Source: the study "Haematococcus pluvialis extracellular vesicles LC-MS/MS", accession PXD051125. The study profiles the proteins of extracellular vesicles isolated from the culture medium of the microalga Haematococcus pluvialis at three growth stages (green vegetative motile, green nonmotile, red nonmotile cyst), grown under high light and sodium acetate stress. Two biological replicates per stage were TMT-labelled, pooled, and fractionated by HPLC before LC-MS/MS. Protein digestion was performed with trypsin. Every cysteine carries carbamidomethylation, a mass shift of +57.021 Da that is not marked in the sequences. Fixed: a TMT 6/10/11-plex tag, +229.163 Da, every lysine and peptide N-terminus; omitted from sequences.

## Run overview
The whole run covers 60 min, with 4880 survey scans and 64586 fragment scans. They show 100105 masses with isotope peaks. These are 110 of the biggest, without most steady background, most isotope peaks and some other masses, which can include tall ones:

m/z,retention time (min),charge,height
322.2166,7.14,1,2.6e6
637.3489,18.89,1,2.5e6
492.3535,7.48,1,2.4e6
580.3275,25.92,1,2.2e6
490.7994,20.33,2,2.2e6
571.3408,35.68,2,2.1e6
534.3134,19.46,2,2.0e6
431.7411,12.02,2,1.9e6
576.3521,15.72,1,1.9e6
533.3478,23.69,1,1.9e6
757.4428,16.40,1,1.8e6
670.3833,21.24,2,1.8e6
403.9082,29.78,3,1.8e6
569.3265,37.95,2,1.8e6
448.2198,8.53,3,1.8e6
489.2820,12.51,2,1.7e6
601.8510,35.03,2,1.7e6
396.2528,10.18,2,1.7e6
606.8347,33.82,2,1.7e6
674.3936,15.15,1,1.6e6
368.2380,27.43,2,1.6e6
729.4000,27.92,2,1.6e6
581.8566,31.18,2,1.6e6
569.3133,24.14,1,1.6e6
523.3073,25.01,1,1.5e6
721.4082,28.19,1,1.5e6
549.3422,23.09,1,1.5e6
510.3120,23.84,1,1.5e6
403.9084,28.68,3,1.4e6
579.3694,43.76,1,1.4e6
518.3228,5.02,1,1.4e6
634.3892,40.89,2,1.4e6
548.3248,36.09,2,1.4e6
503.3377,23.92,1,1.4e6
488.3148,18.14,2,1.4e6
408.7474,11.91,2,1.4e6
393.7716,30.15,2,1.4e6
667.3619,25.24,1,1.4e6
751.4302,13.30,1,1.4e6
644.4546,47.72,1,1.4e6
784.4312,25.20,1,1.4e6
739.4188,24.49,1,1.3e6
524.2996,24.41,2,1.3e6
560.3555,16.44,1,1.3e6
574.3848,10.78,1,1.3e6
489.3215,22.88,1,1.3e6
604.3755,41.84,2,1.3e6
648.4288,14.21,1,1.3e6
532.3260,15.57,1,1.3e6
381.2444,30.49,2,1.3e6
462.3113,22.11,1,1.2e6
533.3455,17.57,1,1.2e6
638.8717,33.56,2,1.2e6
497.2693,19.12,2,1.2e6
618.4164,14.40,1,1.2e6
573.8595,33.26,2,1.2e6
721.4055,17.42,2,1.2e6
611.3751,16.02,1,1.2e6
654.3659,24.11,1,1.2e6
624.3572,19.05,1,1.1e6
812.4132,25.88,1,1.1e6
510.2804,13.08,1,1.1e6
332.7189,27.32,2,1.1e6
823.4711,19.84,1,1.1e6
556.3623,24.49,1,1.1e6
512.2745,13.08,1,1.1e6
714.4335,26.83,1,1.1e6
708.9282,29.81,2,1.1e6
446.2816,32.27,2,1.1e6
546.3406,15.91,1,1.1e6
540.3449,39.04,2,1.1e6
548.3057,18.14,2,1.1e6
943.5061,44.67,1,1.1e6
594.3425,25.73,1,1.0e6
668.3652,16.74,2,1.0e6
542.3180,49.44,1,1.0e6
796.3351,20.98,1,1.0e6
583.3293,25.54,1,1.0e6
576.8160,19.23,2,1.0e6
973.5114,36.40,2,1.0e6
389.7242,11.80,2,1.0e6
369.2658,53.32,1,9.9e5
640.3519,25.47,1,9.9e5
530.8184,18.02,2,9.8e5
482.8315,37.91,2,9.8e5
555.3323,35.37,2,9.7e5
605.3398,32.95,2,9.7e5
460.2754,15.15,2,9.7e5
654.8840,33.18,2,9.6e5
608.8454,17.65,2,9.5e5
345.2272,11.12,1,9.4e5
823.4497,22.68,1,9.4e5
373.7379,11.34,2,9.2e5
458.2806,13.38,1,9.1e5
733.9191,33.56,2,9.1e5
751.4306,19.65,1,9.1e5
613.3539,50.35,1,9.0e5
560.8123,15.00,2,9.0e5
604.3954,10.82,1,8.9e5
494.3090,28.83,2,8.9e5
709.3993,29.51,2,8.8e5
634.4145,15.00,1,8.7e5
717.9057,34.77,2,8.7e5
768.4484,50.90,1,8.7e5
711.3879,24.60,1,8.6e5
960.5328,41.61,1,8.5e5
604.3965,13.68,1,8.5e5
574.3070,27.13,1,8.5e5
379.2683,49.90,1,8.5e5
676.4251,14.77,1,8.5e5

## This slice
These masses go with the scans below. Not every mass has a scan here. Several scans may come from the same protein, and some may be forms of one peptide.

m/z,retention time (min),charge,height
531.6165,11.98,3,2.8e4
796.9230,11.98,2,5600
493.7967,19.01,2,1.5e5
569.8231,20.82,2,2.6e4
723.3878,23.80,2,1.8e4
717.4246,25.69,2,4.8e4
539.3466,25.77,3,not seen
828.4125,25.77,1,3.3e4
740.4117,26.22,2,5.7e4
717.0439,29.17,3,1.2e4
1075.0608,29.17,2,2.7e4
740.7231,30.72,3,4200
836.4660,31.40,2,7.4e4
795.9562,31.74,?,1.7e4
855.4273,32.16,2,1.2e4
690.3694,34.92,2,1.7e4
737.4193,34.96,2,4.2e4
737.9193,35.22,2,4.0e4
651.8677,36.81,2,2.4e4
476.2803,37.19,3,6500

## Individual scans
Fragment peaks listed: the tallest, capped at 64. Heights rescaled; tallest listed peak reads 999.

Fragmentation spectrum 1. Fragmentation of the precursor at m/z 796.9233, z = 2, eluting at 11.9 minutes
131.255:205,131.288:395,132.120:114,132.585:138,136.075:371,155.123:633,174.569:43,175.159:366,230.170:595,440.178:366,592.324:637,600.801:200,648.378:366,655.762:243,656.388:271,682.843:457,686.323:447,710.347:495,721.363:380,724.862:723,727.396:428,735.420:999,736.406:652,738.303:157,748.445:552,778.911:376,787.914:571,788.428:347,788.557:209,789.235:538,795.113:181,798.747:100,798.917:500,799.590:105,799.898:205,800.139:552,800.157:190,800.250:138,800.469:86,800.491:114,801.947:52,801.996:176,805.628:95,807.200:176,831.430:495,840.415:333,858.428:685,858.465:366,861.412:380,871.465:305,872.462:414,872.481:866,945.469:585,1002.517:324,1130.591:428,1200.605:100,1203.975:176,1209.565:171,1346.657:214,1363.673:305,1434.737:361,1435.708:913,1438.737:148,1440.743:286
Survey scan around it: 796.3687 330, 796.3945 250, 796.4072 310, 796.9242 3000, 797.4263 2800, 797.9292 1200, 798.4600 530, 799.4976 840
Assignments:
y5 735.420
y6 872.481
b5 858.428
b3 592.324
whole tag 230.170
b6 945.469
precursor-H2O++ 787.914
b4 721.363
immonium Y 136.075
y4 648.378
b5-H2O 840.415
y9++ 600.801
y9 1200.605
Matches:
#1 YAQEHSNASK	98%
From: Component of cytosolic 80S ribosome and 60S large subunit (HaLaN_04499, A0A699YJE5, Haematococcus lacustris)

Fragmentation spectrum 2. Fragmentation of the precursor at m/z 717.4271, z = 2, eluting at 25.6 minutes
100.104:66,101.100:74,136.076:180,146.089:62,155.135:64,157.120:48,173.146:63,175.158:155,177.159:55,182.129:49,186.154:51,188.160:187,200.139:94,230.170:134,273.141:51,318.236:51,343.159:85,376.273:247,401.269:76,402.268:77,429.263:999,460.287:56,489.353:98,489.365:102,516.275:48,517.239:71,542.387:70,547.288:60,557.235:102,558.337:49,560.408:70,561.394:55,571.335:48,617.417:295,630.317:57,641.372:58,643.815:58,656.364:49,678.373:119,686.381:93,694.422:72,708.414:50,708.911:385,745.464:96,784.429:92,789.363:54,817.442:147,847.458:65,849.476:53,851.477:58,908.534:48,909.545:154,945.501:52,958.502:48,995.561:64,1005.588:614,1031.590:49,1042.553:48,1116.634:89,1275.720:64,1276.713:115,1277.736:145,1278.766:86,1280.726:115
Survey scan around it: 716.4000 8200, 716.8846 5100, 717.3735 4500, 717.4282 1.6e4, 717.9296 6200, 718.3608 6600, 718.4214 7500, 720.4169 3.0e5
Assignments:
b2 429.263
y7 1005.588
precursor-NH3++ 708.911
y4 617.417
y1 376.273
immonium Y 136.076
b5 817.442
whole tag 230.170
y2 489.365
y5 745.464
y8-NH3 1116.634
a2 401.269
internal QPYQ 517.239
y3-H2O 542.387
y3 560.408
b7 945.501
precursor-H2O++ 708.414
y6 908.534
Matches:
#1 AQPYQGAIK	99%
From: Thioredoxin domain-containing protein (HaLaN_09259, A0A699Z320, Haematococcus lacustris)

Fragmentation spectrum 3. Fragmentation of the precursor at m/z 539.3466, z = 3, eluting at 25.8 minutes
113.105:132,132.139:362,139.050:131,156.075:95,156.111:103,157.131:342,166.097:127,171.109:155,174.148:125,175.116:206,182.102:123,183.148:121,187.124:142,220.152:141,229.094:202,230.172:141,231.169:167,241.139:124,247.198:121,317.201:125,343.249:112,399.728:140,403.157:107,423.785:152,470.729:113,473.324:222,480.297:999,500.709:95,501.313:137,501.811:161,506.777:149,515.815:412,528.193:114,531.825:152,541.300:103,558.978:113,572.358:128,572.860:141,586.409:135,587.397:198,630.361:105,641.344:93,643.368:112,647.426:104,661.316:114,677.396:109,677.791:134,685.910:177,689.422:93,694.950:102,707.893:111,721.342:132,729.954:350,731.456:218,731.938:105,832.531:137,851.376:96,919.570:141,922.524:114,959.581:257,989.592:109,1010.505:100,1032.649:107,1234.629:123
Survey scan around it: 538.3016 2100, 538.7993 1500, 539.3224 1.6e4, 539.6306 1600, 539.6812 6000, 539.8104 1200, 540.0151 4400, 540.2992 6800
Assignments:
b5++ 480.297
b6++ 515.815
b5 959.581
y2 473.324
b7++ isotope 572.860
y3 586.409
b7++ 572.358
Matches:
#1 KVGTDAIPK	80%
#2 other	20%
From: superoxide dismutase (HaLaN_26659, A0A6A0A7A3, Haematococcus lacustris), if the peptide is right

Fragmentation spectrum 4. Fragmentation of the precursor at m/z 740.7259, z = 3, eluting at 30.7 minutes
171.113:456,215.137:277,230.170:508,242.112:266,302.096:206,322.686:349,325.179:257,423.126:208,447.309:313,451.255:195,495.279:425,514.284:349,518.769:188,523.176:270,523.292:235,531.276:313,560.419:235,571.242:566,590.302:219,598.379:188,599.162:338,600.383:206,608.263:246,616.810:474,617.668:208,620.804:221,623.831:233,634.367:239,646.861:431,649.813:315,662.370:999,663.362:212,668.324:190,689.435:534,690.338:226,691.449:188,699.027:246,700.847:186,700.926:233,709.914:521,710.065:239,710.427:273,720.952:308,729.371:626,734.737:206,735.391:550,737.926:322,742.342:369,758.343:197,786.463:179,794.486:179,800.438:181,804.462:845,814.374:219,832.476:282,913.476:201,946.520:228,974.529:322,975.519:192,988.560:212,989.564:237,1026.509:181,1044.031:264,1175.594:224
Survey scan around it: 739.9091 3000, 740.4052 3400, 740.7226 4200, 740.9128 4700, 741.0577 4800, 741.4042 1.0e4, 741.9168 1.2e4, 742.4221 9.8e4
Assignments:
b4 662.370
y5 804.462
y4 689.435
whole tag 230.170
y8-H2O++ 514.284
b7 974.529
y2 447.309
internal GPS 242.112
y7 isotope 989.564
y8++ 523.292
y10++ 623.831
a7 946.520
b9 1175.594
y7 988.560
b4-CH4SO 598.379
y5-H2O 786.463
Matches:
#1 IM(ox)TAPTNSNGPSDELKA	45%
#2 other	55%
From: superoxide dismutase (HaLaN_26659, A0A6A0A7A3, Haematococcus lacustris), if the peptide is right

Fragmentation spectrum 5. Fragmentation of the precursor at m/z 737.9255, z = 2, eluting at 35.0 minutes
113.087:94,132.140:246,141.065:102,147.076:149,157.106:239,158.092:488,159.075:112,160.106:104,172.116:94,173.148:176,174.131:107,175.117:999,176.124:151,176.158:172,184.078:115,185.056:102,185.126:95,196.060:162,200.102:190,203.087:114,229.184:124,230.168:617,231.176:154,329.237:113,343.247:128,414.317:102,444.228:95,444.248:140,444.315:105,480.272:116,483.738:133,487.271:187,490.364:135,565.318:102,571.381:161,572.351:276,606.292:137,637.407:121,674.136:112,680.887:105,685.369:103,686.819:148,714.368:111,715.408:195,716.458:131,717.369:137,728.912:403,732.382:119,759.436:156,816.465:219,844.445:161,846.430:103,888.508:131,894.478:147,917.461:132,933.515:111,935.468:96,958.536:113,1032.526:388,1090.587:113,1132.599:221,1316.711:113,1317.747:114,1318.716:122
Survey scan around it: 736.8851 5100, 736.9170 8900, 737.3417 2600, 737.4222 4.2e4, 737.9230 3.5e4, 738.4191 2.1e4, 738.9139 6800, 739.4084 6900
Assignments:
y1 175.117
whole tag 230.168
y1-NH3 158.092
precursor-NH3++ 728.912
y10 1032.526
y1-H2O 157.106
b6 816.465
y7 715.408
internal GAA 200.102
y8 844.445
b5 759.436
b1 343.247
b8 958.536
Matches:
#1 IVSTEGAALVER picked at isotope +1	99%
From: Uncharacterized protein (HaLaN_12117, A0A699ZJC3, Haematococcus lacustris)

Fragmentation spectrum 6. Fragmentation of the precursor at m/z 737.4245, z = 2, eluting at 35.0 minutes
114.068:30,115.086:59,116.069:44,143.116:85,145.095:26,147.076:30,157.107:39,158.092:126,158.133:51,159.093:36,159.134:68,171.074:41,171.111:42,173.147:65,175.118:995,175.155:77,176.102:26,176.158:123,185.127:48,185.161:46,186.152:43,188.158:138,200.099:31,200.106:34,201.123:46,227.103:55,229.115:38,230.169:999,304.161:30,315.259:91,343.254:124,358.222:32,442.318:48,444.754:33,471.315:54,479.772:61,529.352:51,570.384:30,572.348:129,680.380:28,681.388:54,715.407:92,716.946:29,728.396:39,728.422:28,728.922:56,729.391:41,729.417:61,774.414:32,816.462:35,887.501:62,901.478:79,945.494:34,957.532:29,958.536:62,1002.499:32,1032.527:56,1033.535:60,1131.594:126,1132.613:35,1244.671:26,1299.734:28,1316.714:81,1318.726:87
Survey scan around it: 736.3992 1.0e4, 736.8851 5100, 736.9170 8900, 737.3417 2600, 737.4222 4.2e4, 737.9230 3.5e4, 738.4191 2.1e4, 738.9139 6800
Assignments:
whole tag 230.169
y1 175.118
y11 1131.594
y1-NH3 158.092
b1 343.254
y7 715.407
a1 315.259
b7 887.501
b8 958.536
y10 isotope 1033.535
y10 1032.527
b3 529.352
b2 442.318
y1-H2O 157.107
y1-NH3 isotope 159.093
b6 816.462
y9 945.494
y2 304.161
precursor-H2O++ 728.422
b11 1299.734
Matches:
#1 IVSTEGAALVER	99%
From: Uncharacterized protein (HaLaN_12117, A0A699ZJC3, Haematococcus lacustris)

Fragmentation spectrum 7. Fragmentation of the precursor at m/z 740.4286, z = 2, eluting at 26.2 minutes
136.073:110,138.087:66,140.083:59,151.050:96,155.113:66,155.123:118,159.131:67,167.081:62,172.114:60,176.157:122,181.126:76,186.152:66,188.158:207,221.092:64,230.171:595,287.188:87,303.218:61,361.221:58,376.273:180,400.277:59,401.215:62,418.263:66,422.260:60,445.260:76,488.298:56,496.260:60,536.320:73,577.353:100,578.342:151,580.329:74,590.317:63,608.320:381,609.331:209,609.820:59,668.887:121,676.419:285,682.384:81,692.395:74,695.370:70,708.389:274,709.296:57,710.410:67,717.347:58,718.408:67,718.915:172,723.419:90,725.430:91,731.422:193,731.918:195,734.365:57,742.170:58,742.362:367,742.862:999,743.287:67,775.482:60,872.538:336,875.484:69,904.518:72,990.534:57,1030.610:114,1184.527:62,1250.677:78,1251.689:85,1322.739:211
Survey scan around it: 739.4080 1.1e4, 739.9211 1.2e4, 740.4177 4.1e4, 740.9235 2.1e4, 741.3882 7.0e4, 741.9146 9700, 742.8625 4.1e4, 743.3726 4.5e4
Assignments:
whole tag 230.171
b4 608.320
y6 872.538
y4 676.419
precursor-NH3++ 731.918
precursor-H2O++ 731.422
y1 376.273
y8 1030.610
immonium Y 136.073
y3 577.353
b1 287.188
a4 580.329
b4-H2O 590.317
a2 422.260
y5 775.482
b8 990.534
Matches:
#1 GYGTPVVSNK	99%
From: RRM domain-containing protein (HaLaN_06360, A0A699YVU0, Haematococcus lacustris)

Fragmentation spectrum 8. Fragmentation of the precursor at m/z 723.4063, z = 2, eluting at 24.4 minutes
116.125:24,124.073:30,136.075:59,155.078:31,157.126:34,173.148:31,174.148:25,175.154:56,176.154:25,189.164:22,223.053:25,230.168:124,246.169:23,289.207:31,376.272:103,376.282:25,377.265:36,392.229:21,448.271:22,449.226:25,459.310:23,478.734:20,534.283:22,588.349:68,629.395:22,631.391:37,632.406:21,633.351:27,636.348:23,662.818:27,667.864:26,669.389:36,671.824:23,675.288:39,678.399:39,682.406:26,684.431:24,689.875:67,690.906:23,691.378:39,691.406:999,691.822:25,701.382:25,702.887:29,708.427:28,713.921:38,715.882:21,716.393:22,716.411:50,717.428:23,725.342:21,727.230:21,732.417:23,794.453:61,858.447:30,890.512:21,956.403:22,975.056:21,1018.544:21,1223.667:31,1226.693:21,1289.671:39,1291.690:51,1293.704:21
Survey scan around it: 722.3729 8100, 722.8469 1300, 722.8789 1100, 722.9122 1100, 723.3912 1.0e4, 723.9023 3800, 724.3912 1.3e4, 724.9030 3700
Assignments:
precursor-CH4SO++ 691.406
whole tag 230.168
y1 376.272
b4 588.349
immonium Y 136.075
a1 289.207
y5 858.447
y2-H2O 459.310
Matches:
#1 SGTIYAM(ox)TK	90%
From: Tropinone reductase (HaLaN_02625, A0A699YCM7, Haematococcus lacustris)

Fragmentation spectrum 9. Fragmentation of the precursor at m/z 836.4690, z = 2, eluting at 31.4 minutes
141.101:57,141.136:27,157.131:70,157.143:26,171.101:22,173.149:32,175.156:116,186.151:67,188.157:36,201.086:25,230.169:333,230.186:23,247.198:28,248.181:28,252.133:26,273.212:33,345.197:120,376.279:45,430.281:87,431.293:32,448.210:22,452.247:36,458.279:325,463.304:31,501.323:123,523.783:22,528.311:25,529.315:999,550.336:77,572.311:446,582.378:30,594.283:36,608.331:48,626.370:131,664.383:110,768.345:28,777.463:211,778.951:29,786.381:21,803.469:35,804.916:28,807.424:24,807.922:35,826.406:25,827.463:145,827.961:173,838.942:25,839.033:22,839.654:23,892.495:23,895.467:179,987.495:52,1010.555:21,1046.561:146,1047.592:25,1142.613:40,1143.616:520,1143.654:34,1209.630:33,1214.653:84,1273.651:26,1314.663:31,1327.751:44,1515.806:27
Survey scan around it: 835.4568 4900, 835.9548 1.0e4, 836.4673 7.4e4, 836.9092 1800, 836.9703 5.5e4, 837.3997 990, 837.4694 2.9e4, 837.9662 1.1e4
Assignments:
b3 529.315
y9 1143.616
y9++ 572.311
whole tag 230.169
b2 458.279
y5 777.463
b7 895.467
precursor-NH3++ 827.961
y8 1046.561
precursor-H2O++ 827.463
b4 626.370
a3 501.323
b1 345.197
y4 664.383
a2 430.281
y10 1214.653
y3 550.336
y1 376.279
y11 1327.751
internal PPGDLN 594.283
b10 1209.630
y2 463.304
internal PPG 252.133
y6 892.495
y8++ 523.783
Matches:
#1 DLAPPGDLNSSK	99%
From: Subunit of retromer complex (HaLaN_02858, A0A699YD05, Haematococcus lacustris)

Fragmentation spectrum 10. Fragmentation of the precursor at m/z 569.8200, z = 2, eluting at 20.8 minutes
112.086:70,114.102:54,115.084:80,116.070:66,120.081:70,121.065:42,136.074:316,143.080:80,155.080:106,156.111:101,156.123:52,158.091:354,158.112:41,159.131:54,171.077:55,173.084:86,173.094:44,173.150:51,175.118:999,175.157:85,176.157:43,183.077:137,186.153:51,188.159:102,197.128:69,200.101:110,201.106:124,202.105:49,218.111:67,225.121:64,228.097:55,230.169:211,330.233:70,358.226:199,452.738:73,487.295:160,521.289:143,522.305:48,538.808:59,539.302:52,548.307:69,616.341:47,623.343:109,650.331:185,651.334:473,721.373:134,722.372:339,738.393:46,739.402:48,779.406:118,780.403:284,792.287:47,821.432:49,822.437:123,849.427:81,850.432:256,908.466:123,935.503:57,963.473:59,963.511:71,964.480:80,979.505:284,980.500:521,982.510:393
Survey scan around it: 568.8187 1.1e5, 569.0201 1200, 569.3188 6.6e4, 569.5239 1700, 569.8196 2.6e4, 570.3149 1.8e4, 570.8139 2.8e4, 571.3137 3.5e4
Assignments:
y1 175.118
b3 isotope 651.334
y1-NH3 158.091
b4 isotope 722.372
immonium Y 136.074
y6 isotope 780.403
b5 isotope 850.432
whole tag 230.169
b1 358.226
b3 650.331
y4 487.295
b2 521.289
b4 721.373
a5 isotope 822.437
y6 779.406
b5 849.427
immonium R-NH3 112.086
a1 330.233
a5 821.432
y5 616.341
Matches:
#1 QYEAQLR picked at isotope +2	99%
From: Uncharacterized protein (HaLaN_11802, A0A699YZ71, Haematococcus lacustris)

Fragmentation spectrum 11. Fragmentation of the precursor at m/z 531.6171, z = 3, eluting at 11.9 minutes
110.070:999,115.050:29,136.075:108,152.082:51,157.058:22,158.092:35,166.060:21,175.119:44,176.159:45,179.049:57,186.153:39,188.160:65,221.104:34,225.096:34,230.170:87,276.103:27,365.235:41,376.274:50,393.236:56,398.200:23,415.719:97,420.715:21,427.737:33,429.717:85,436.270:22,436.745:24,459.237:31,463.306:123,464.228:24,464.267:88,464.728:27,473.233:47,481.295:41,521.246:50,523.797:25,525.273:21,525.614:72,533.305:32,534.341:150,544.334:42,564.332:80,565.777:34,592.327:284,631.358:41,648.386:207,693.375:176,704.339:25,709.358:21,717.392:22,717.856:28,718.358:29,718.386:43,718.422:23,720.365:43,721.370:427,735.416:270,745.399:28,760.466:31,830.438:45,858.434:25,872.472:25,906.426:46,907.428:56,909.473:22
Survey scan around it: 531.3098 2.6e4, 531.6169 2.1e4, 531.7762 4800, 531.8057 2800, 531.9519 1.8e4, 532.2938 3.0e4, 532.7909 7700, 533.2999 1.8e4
The same neutral mass as scan 1, at another charge and at about the same time. Recurring here: that scan's b3, b4, b5, y4, y5 and y6.
Assignments:
immonium H 110.070
b4 721.370
b3 592.327
y5 735.416
y4 648.386
a4 693.375
y3 534.341
y2 463.306
immonium Y 136.075
b2 464.267
whole tag 230.170
b5++ 429.717
a3 564.332
precursor-H2O+++ 525.614
b1 393.236
b7-H2O++ 521.246
y1 376.274
b6++ 473.233
y5-NH3 718.386
y4-NH3 631.358
a1 365.235
internal HS 225.096
b8++ 565.777
y6-H2O++ 427.737
b6-H2O++ isotope 464.728
b4-NH3 704.339
y6 872.472
b5 858.434
y6++ 436.745
b6-H2O++ 464.228
a2 436.270
b5-H2O++ 420.715
Matches:
#1 YAQEHSNASK	99%
From: Component of cytosolic 80S ribosome and 60S large subunit (HaLaN_04499, A0A699YJE5, Haematococcus lacustris)

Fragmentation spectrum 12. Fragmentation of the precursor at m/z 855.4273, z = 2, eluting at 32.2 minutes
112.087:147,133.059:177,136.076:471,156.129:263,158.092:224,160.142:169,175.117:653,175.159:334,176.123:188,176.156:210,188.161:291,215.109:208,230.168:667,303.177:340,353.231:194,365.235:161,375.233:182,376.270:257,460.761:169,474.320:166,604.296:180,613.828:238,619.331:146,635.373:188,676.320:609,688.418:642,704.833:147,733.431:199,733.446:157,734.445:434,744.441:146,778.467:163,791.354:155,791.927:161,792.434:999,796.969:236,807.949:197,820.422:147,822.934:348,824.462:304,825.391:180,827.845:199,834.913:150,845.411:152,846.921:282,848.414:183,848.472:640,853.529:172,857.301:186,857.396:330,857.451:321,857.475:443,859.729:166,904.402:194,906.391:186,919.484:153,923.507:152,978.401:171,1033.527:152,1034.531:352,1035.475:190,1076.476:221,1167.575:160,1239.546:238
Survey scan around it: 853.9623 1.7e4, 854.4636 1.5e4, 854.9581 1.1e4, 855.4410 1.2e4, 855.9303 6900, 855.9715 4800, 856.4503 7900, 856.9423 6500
Assignments:
whole tag 230.168
y1 175.117
y7 676.320
immonium Y 136.076
b7 1034.531
y3 303.177
precursor-NH3++ 846.921
y12 1239.546
y1-NH3 158.092
y11 1076.476
y1 isotope 176.123
y9 906.391
b4 733.446
y8 791.354
immonium R-NH3 112.087
Matches:
#1 LQYVADDCAAAAGR	99%
From: Uncharacterized protein (HaLaN_28330, A0A6A0ACU4, Haematococcus lacustris)

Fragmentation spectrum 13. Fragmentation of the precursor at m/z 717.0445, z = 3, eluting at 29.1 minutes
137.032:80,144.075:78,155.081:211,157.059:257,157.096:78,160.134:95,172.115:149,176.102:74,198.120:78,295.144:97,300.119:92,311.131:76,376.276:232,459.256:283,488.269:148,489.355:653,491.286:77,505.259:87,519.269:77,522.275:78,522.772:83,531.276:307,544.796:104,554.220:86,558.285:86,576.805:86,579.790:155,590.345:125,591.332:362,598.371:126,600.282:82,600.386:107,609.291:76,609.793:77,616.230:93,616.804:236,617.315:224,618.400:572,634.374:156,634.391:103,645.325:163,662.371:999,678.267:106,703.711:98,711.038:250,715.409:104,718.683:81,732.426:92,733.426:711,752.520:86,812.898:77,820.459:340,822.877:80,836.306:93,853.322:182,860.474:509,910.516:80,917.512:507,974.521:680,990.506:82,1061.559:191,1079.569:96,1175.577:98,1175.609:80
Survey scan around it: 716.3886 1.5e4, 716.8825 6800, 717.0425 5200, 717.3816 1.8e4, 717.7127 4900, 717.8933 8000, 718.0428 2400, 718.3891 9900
Assignments:
b4 662.371
y4 733.426
b7 974.521
y2 489.355
y3 618.400
b6 860.474
y6 917.512
b3 591.332
y5 820.459
y6++ 459.256
precursor-H2O+++ 711.038
y1 376.276
internal GP 155.081
b8 1061.559
y10++ 645.325
a4 634.374
y9-NH3++ 579.790
b4-CH4SO 598.371
y3-H2O 600.386
y8++ 544.796
y4-H2O 715.409
b9 1175.577
internal PSD 300.119
y9 1175.609
b7-CH4SO 910.516
Matches:
#1 IM(ox)TAPTNSNGPSDELK	99%
From: superoxide dismutase (HaLaN_26659, A0A6A0A7A3, Haematococcus lacustris)

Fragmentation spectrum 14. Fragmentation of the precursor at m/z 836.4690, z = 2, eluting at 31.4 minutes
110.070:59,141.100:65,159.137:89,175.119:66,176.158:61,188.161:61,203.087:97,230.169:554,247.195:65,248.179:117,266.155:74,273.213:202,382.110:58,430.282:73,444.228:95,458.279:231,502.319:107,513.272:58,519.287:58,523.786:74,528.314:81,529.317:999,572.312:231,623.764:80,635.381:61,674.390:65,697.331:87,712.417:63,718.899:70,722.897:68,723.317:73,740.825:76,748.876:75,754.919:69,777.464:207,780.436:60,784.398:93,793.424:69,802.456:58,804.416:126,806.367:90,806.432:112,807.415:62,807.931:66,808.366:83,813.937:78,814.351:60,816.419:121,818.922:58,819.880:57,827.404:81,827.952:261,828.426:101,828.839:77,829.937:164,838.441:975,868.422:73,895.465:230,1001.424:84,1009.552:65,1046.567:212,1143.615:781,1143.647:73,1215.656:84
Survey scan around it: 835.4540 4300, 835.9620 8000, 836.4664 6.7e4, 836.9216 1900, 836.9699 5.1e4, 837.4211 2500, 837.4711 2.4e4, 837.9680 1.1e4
Same precursor as scan 9 and at about the same time. The peaks in common include that scan's b2, b3, b7, y5, y8, y8++, y9 and y9++.
Assignments:
b3 529.317
y9 1143.615
whole tag 230.169
precursor-NH3++ 827.952
b2 458.279
y9++ 572.312
b7 895.465
y8 1046.567
y5 777.464
y8++ 523.786
a2 430.282
b6 780.436
Matches:
#1 DLAPPGDLNSSK	90%
From: Subunit of retromer complex (HaLaN_02858, A0A699YD05, Haematococcus lacustris)

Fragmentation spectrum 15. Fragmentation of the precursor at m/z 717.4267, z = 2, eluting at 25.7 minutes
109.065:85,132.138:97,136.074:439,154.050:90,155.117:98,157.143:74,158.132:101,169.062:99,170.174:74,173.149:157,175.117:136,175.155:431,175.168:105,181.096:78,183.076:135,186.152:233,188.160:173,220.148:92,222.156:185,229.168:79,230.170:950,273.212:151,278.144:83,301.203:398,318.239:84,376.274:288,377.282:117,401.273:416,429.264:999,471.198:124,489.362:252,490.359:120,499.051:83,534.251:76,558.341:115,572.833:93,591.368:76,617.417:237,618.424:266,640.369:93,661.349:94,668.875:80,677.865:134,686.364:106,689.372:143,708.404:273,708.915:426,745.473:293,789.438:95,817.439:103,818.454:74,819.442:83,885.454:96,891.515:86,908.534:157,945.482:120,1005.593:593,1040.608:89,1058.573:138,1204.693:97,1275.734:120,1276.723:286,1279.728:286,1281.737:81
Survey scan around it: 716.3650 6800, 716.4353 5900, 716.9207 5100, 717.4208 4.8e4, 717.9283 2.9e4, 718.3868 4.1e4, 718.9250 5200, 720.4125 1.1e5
The same precursor as scan 2 and at about the same time. The peaks in common include that scan's b5, b7, y1, y2, y4, y5, y6 and y7.
Assignments:
b2 429.264
whole tag 230.170
y7 1005.593
immonium Y 136.074
precursor-NH3++ 708.915
a2 401.273
b1 301.203
y5 745.473
y1 376.274
y2 489.362
y4 617.417
y6 908.534
a1 273.212
b4 689.372
b8 1058.573
b7 945.482
b5 817.439
a5 789.438
y6-NH3 891.515
Matches:
#1 AQPYQGAIK	99%
From: Thioredoxin domain-containing protein (HaLaN_09259, A0A699Z320, Haematococcus lacustris)

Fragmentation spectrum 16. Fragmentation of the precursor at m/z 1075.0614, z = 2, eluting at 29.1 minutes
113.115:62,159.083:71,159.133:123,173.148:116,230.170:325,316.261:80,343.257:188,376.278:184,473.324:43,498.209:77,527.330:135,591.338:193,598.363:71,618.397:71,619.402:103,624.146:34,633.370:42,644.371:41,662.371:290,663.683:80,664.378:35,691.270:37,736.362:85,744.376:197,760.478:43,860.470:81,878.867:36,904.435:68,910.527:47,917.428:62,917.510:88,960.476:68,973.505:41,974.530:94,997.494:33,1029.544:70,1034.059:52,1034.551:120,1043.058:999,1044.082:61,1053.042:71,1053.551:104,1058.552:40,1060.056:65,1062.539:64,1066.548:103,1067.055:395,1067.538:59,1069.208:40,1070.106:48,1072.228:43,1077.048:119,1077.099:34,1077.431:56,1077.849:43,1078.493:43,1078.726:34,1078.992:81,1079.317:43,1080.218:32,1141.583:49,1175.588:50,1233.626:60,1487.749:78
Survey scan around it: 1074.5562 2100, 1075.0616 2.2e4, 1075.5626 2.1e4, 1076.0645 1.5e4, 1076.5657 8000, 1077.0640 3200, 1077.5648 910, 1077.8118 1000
Same neutral mass as scan 13, at another charge and at about the same time. Recurring here: scan 13's b3, b4, b6, b9, y1, y3 and y6.
Assignments:
precursor-CH4SO++ 1043.058
whole tag 230.170
b4 662.371
y12++ 744.376
b3 591.338
b1 343.257
y1 376.278
precursor-NH3++ 1066.548
y6 917.510
b6 860.470
y12 1487.749
y3 618.397
b9 1175.588
Matches:
#1 IM(ox)TAPTNSNGPSDELK	99%
From: superoxide dismutase (HaLaN_26659, A0A6A0A7A3, Haematococcus lacustris)

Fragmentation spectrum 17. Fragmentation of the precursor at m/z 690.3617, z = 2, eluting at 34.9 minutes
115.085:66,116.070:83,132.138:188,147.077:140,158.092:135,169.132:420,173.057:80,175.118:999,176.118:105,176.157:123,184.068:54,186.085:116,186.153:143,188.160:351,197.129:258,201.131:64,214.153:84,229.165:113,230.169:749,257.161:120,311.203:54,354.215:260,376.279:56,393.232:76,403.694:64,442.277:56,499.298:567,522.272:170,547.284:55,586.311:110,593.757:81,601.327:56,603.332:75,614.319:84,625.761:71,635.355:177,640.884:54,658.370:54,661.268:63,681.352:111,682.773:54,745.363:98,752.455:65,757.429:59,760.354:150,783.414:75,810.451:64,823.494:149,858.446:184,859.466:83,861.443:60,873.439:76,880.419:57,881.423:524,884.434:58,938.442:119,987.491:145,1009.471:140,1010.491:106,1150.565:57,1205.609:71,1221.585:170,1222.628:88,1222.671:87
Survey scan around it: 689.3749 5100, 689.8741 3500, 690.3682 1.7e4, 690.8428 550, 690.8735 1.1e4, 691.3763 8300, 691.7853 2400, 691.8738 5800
Assignments:
y1 175.118
whole tag 230.169
y5 499.298
b5 881.423
internal PV-CO 169.132
y3-NH3 354.215
internal PV 197.129
y8 858.446
b3 635.355
b2 522.272
y9 987.491
b7 1009.471
y1-NH3 158.092
y2-NH3 257.161
b6 938.442
precursor-H2O++ 681.352
y7 745.363
y6 614.319
internal DG 173.057
b1 393.232
b9 1205.609
y4 442.277
Matches:
#1 YEIMDGAPVR	99%
From: Subunit of retromer complex (HaLaN_02858, A0A699YD05, Haematococcus lacustris)

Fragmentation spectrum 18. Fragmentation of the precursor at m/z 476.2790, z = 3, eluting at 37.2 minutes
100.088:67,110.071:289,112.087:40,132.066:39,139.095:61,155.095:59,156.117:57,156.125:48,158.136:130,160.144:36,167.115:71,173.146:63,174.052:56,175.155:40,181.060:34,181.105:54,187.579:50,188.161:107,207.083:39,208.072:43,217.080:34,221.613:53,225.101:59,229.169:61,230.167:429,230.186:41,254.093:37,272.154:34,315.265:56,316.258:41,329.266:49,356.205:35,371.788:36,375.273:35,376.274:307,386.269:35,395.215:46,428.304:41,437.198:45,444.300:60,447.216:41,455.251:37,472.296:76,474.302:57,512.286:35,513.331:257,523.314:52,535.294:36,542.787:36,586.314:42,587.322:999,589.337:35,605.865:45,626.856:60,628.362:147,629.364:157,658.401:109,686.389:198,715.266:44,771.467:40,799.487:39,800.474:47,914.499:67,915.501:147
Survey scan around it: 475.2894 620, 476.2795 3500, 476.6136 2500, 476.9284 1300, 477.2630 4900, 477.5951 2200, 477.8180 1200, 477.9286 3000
Assignments:
b3 587.322
whole tag 230.167
y1 376.274
immonium H 110.071
y2 513.331
b4 686.389
y3 628.362
b2 472.296
b6 914.499
a2 444.300
y7++ 542.787
Matches:
#1 LEDVLDHK	99%
From: Component of cytosolic 80S ribosome and 60S large subunit (HaLaN_04499, A0A699YJE5, Haematococcus lacustris)

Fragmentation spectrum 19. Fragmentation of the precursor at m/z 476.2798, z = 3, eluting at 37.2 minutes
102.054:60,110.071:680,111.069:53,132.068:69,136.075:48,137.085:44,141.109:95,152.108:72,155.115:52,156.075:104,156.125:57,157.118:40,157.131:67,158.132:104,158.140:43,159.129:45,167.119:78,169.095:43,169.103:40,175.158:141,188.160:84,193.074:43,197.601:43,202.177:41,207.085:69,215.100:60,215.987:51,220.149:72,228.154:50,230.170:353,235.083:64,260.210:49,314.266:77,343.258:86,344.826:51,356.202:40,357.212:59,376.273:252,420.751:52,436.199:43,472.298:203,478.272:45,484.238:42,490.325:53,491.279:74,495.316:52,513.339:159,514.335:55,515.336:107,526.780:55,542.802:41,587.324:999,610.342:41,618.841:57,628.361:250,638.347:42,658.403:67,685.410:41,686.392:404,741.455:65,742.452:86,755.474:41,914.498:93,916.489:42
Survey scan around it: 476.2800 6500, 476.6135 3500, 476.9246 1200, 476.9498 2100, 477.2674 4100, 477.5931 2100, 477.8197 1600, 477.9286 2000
Same precursor as scan 18 and at about the same time. Shared peaks include scan 18's b2, b3, b4, b6, y1, y2 and y3.
Assignments:
b3 587.324
immonium H 110.071
b4 686.392
whole tag 230.170
y1 376.273
y3 628.361
b2 472.298
y2 513.339
b6 914.498
b1 343.258
y4 741.455
immonium E 102.054
y6++ 478.272
y7++ 542.802
y3-H2O 610.342
Matches:
#1 LEDVLDHK	99%
From: Component of cytosolic 80S ribosome and 60S large subunit (HaLaN_04499, A0A699YJE5, Haematococcus lacustris)

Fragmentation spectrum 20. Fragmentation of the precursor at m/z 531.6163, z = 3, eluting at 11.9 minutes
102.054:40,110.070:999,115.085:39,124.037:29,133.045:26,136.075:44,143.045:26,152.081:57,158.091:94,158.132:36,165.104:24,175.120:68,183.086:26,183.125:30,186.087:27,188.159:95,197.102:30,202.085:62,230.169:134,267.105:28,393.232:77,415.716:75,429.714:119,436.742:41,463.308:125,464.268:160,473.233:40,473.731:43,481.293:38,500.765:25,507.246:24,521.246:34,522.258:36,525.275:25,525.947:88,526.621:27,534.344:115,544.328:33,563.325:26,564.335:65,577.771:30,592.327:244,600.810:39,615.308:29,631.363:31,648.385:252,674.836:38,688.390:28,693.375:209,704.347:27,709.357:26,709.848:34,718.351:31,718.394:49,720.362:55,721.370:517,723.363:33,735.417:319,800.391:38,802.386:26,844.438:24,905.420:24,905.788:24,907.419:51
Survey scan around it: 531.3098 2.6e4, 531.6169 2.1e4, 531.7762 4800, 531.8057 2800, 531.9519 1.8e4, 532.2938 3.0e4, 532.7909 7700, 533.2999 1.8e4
Same precursor as scan 11 and at about the same time. Recurring here: scan 11's b4, b5++, b6++, y2, y3, y4, y5 and y6++.
Assignments:
immonium H 110.070
b4 721.370
y5 735.417
y4 648.385
b3 592.327
a4 693.375
b2 464.268
whole tag 230.169
y2 463.308
b5++ 429.714
y3 534.344
internal NA-CO 158.091
precursor-NH3+++ 525.947
b1 393.232
a3 564.335
y5-NH3 718.394
immonium Y 136.075
b6++ isotope 473.731
y6++ 436.742
b6++ 473.233
immonium E 102.054
y9++ 600.810
b7-H2O++ 521.246
y4-NH3 631.363
internal EH 267.105
internal NA 186.087
b4-NH3 704.347
Matches:
#1 YAQEHSNASK	99%
From: Component of cytosolic 80S ribosome and 60S large subunit (HaLaN_04499, A0A699YJE5, Haematococcus lacustris)

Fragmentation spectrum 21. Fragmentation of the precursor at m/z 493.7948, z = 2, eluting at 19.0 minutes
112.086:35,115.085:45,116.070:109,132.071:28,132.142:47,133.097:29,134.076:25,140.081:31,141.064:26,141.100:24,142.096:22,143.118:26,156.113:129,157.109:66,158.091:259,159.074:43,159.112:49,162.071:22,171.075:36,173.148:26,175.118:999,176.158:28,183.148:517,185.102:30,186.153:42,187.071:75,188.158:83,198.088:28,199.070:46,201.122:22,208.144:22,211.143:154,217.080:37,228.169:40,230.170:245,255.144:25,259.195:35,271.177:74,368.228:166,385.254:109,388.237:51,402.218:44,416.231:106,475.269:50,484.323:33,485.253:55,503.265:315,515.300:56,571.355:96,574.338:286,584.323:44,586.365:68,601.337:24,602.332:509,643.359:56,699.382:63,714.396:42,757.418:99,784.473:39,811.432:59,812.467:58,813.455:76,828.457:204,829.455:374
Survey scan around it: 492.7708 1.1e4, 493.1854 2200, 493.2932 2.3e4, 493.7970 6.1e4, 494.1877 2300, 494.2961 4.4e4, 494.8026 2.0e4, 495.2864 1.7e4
Assignments:
y1 175.118
internal PI-CO 183.148
b4 602.332
b3 503.265
a4 574.338
y1-NH3 158.091
whole tag 230.170
y3-NH3 368.228
internal PI 211.143
y3 385.254
b2 416.231
y5 571.355
y2-NH3 271.177
y1-H2O 157.109
b5 699.382
b6 812.467
b3-H2O 485.253
a2 388.237
a3 475.269
internal ES-H2O 199.070
b4-H2O 584.323
a6 784.473
internal ES 217.080
immonium R-NH3 112.086
a1 259.195
y4 484.323
Matches:
#1 GESVPIR	60%
#2 other	40%
From: Subunit of retromer complex (HaLaN_02858, A0A699YD05, Haematococcus lacustris), if the peptide is right

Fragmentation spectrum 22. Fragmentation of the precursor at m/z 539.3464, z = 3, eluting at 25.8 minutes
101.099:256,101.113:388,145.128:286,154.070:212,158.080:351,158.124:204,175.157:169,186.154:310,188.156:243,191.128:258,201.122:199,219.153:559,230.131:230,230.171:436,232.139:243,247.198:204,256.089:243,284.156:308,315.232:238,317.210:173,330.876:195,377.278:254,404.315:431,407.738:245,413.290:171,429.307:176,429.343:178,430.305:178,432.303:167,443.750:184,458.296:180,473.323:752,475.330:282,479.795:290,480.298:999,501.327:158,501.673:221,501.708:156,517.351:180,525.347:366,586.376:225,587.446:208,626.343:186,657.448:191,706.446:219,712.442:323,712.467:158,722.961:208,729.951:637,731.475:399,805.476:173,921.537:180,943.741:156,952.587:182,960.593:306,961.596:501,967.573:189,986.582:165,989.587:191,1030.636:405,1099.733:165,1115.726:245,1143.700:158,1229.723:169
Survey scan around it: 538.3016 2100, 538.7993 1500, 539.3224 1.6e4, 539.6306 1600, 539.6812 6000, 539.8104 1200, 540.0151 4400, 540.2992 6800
Assignments:
b5++ 480.298
y2 473.323
whole tag 230.171
b6 1030.636
y4 657.448
b7 1143.700
Matches:
#1 KVGTDAIPK	80%
#2 other	20%
From: superoxide dismutase (HaLaN_26659, A0A6A0A7A3, Haematococcus lacustris), if the peptide is right

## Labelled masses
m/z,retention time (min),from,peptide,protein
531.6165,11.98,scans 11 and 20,YAQEHSNASK,Component of cytosolic 80S ribosome and 60S large subunit (A0A699YJE5)
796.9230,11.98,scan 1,YAQEHSNASK,Component of cytosolic 80S ribosome and 60S large subunit (A0A699YJE5)
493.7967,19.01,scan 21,GESVPIR (uncertain),"Subunit of retromer complex (A0A699YD05), if the peptide is right"
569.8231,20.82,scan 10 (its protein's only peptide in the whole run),QYEAQLR picked at isotope +2,Uncharacterized protein (A0A699YZ71) (rests on one peptide)
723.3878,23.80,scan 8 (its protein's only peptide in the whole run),SGTIYAM(ox)TK,Tropinone reductase (A0A699YCM7) (rests on one peptide)
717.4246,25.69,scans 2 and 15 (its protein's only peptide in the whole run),AQPYQGAIK,Thioredoxin domain-containing protein (A0A699Z320) (rests on one peptide)
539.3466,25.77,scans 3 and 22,KVGTDAIPK (uncertain),"superoxide dismutase (A0A6A0A7A3), if the peptide is right"
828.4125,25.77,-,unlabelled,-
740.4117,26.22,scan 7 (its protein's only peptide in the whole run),GYGTPVVSNK,RRM domain-containing protein (A0A699YVU0) (rests on one peptide)
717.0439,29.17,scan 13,IM(ox)TAPTNSNGPSDELK,superoxide dismutase (A0A6A0A7A3)
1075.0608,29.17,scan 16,IM(ox)TAPTNSNGPSDELK,superoxide dismutase (A0A6A0A7A3)
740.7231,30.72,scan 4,IM(ox)TAPTNSNGPSDELKA (only a guess),"superoxide dismutase (A0A6A0A7A3), if the peptide is right"
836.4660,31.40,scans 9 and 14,DLAPPGDLNSSK,Subunit of retromer complex (A0A699YD05)
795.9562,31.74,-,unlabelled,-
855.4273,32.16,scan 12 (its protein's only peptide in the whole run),LQYVADDCAAAAGR,Uncharacterized protein (A0A6A0ACU4) (rests on one peptide)
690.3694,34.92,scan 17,YEIMDGAPVR,Subunit of retromer complex (A0A699YD05)
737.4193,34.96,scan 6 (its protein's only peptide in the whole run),IVSTEGAALVER,Uncharacterized protein (A0A699ZJC3) (rests on one peptide)
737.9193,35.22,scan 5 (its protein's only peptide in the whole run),IVSTEGAALVER picked at isotope +1,Uncharacterized protein (A0A699ZJC3) (rests on one peptide)
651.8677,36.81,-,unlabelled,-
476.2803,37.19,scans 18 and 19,LEDVLDHK,Component of cytosolic 80S ribosome and 60S large subunit (A0A699YJE5)

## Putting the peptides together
- Scans 1, 11, 18, 19 and 20: 2 peptides of Component of cytosolic 80S ribosome and 60S large subunit (HaLaN_04499, A0A699YJE5, Haematococcus lacustris). These scans cover residues 25-34 and 69-76 of its 165 residues.
- Scans 9, 14 and 17: 2 peptides of Subunit of retromer complex (HaLaN_02858, A0A699YD05, Haematococcus lacustris). These scans cover residues 37-48 and 144-153 of its 227 residues. Scan 21 may belong here too.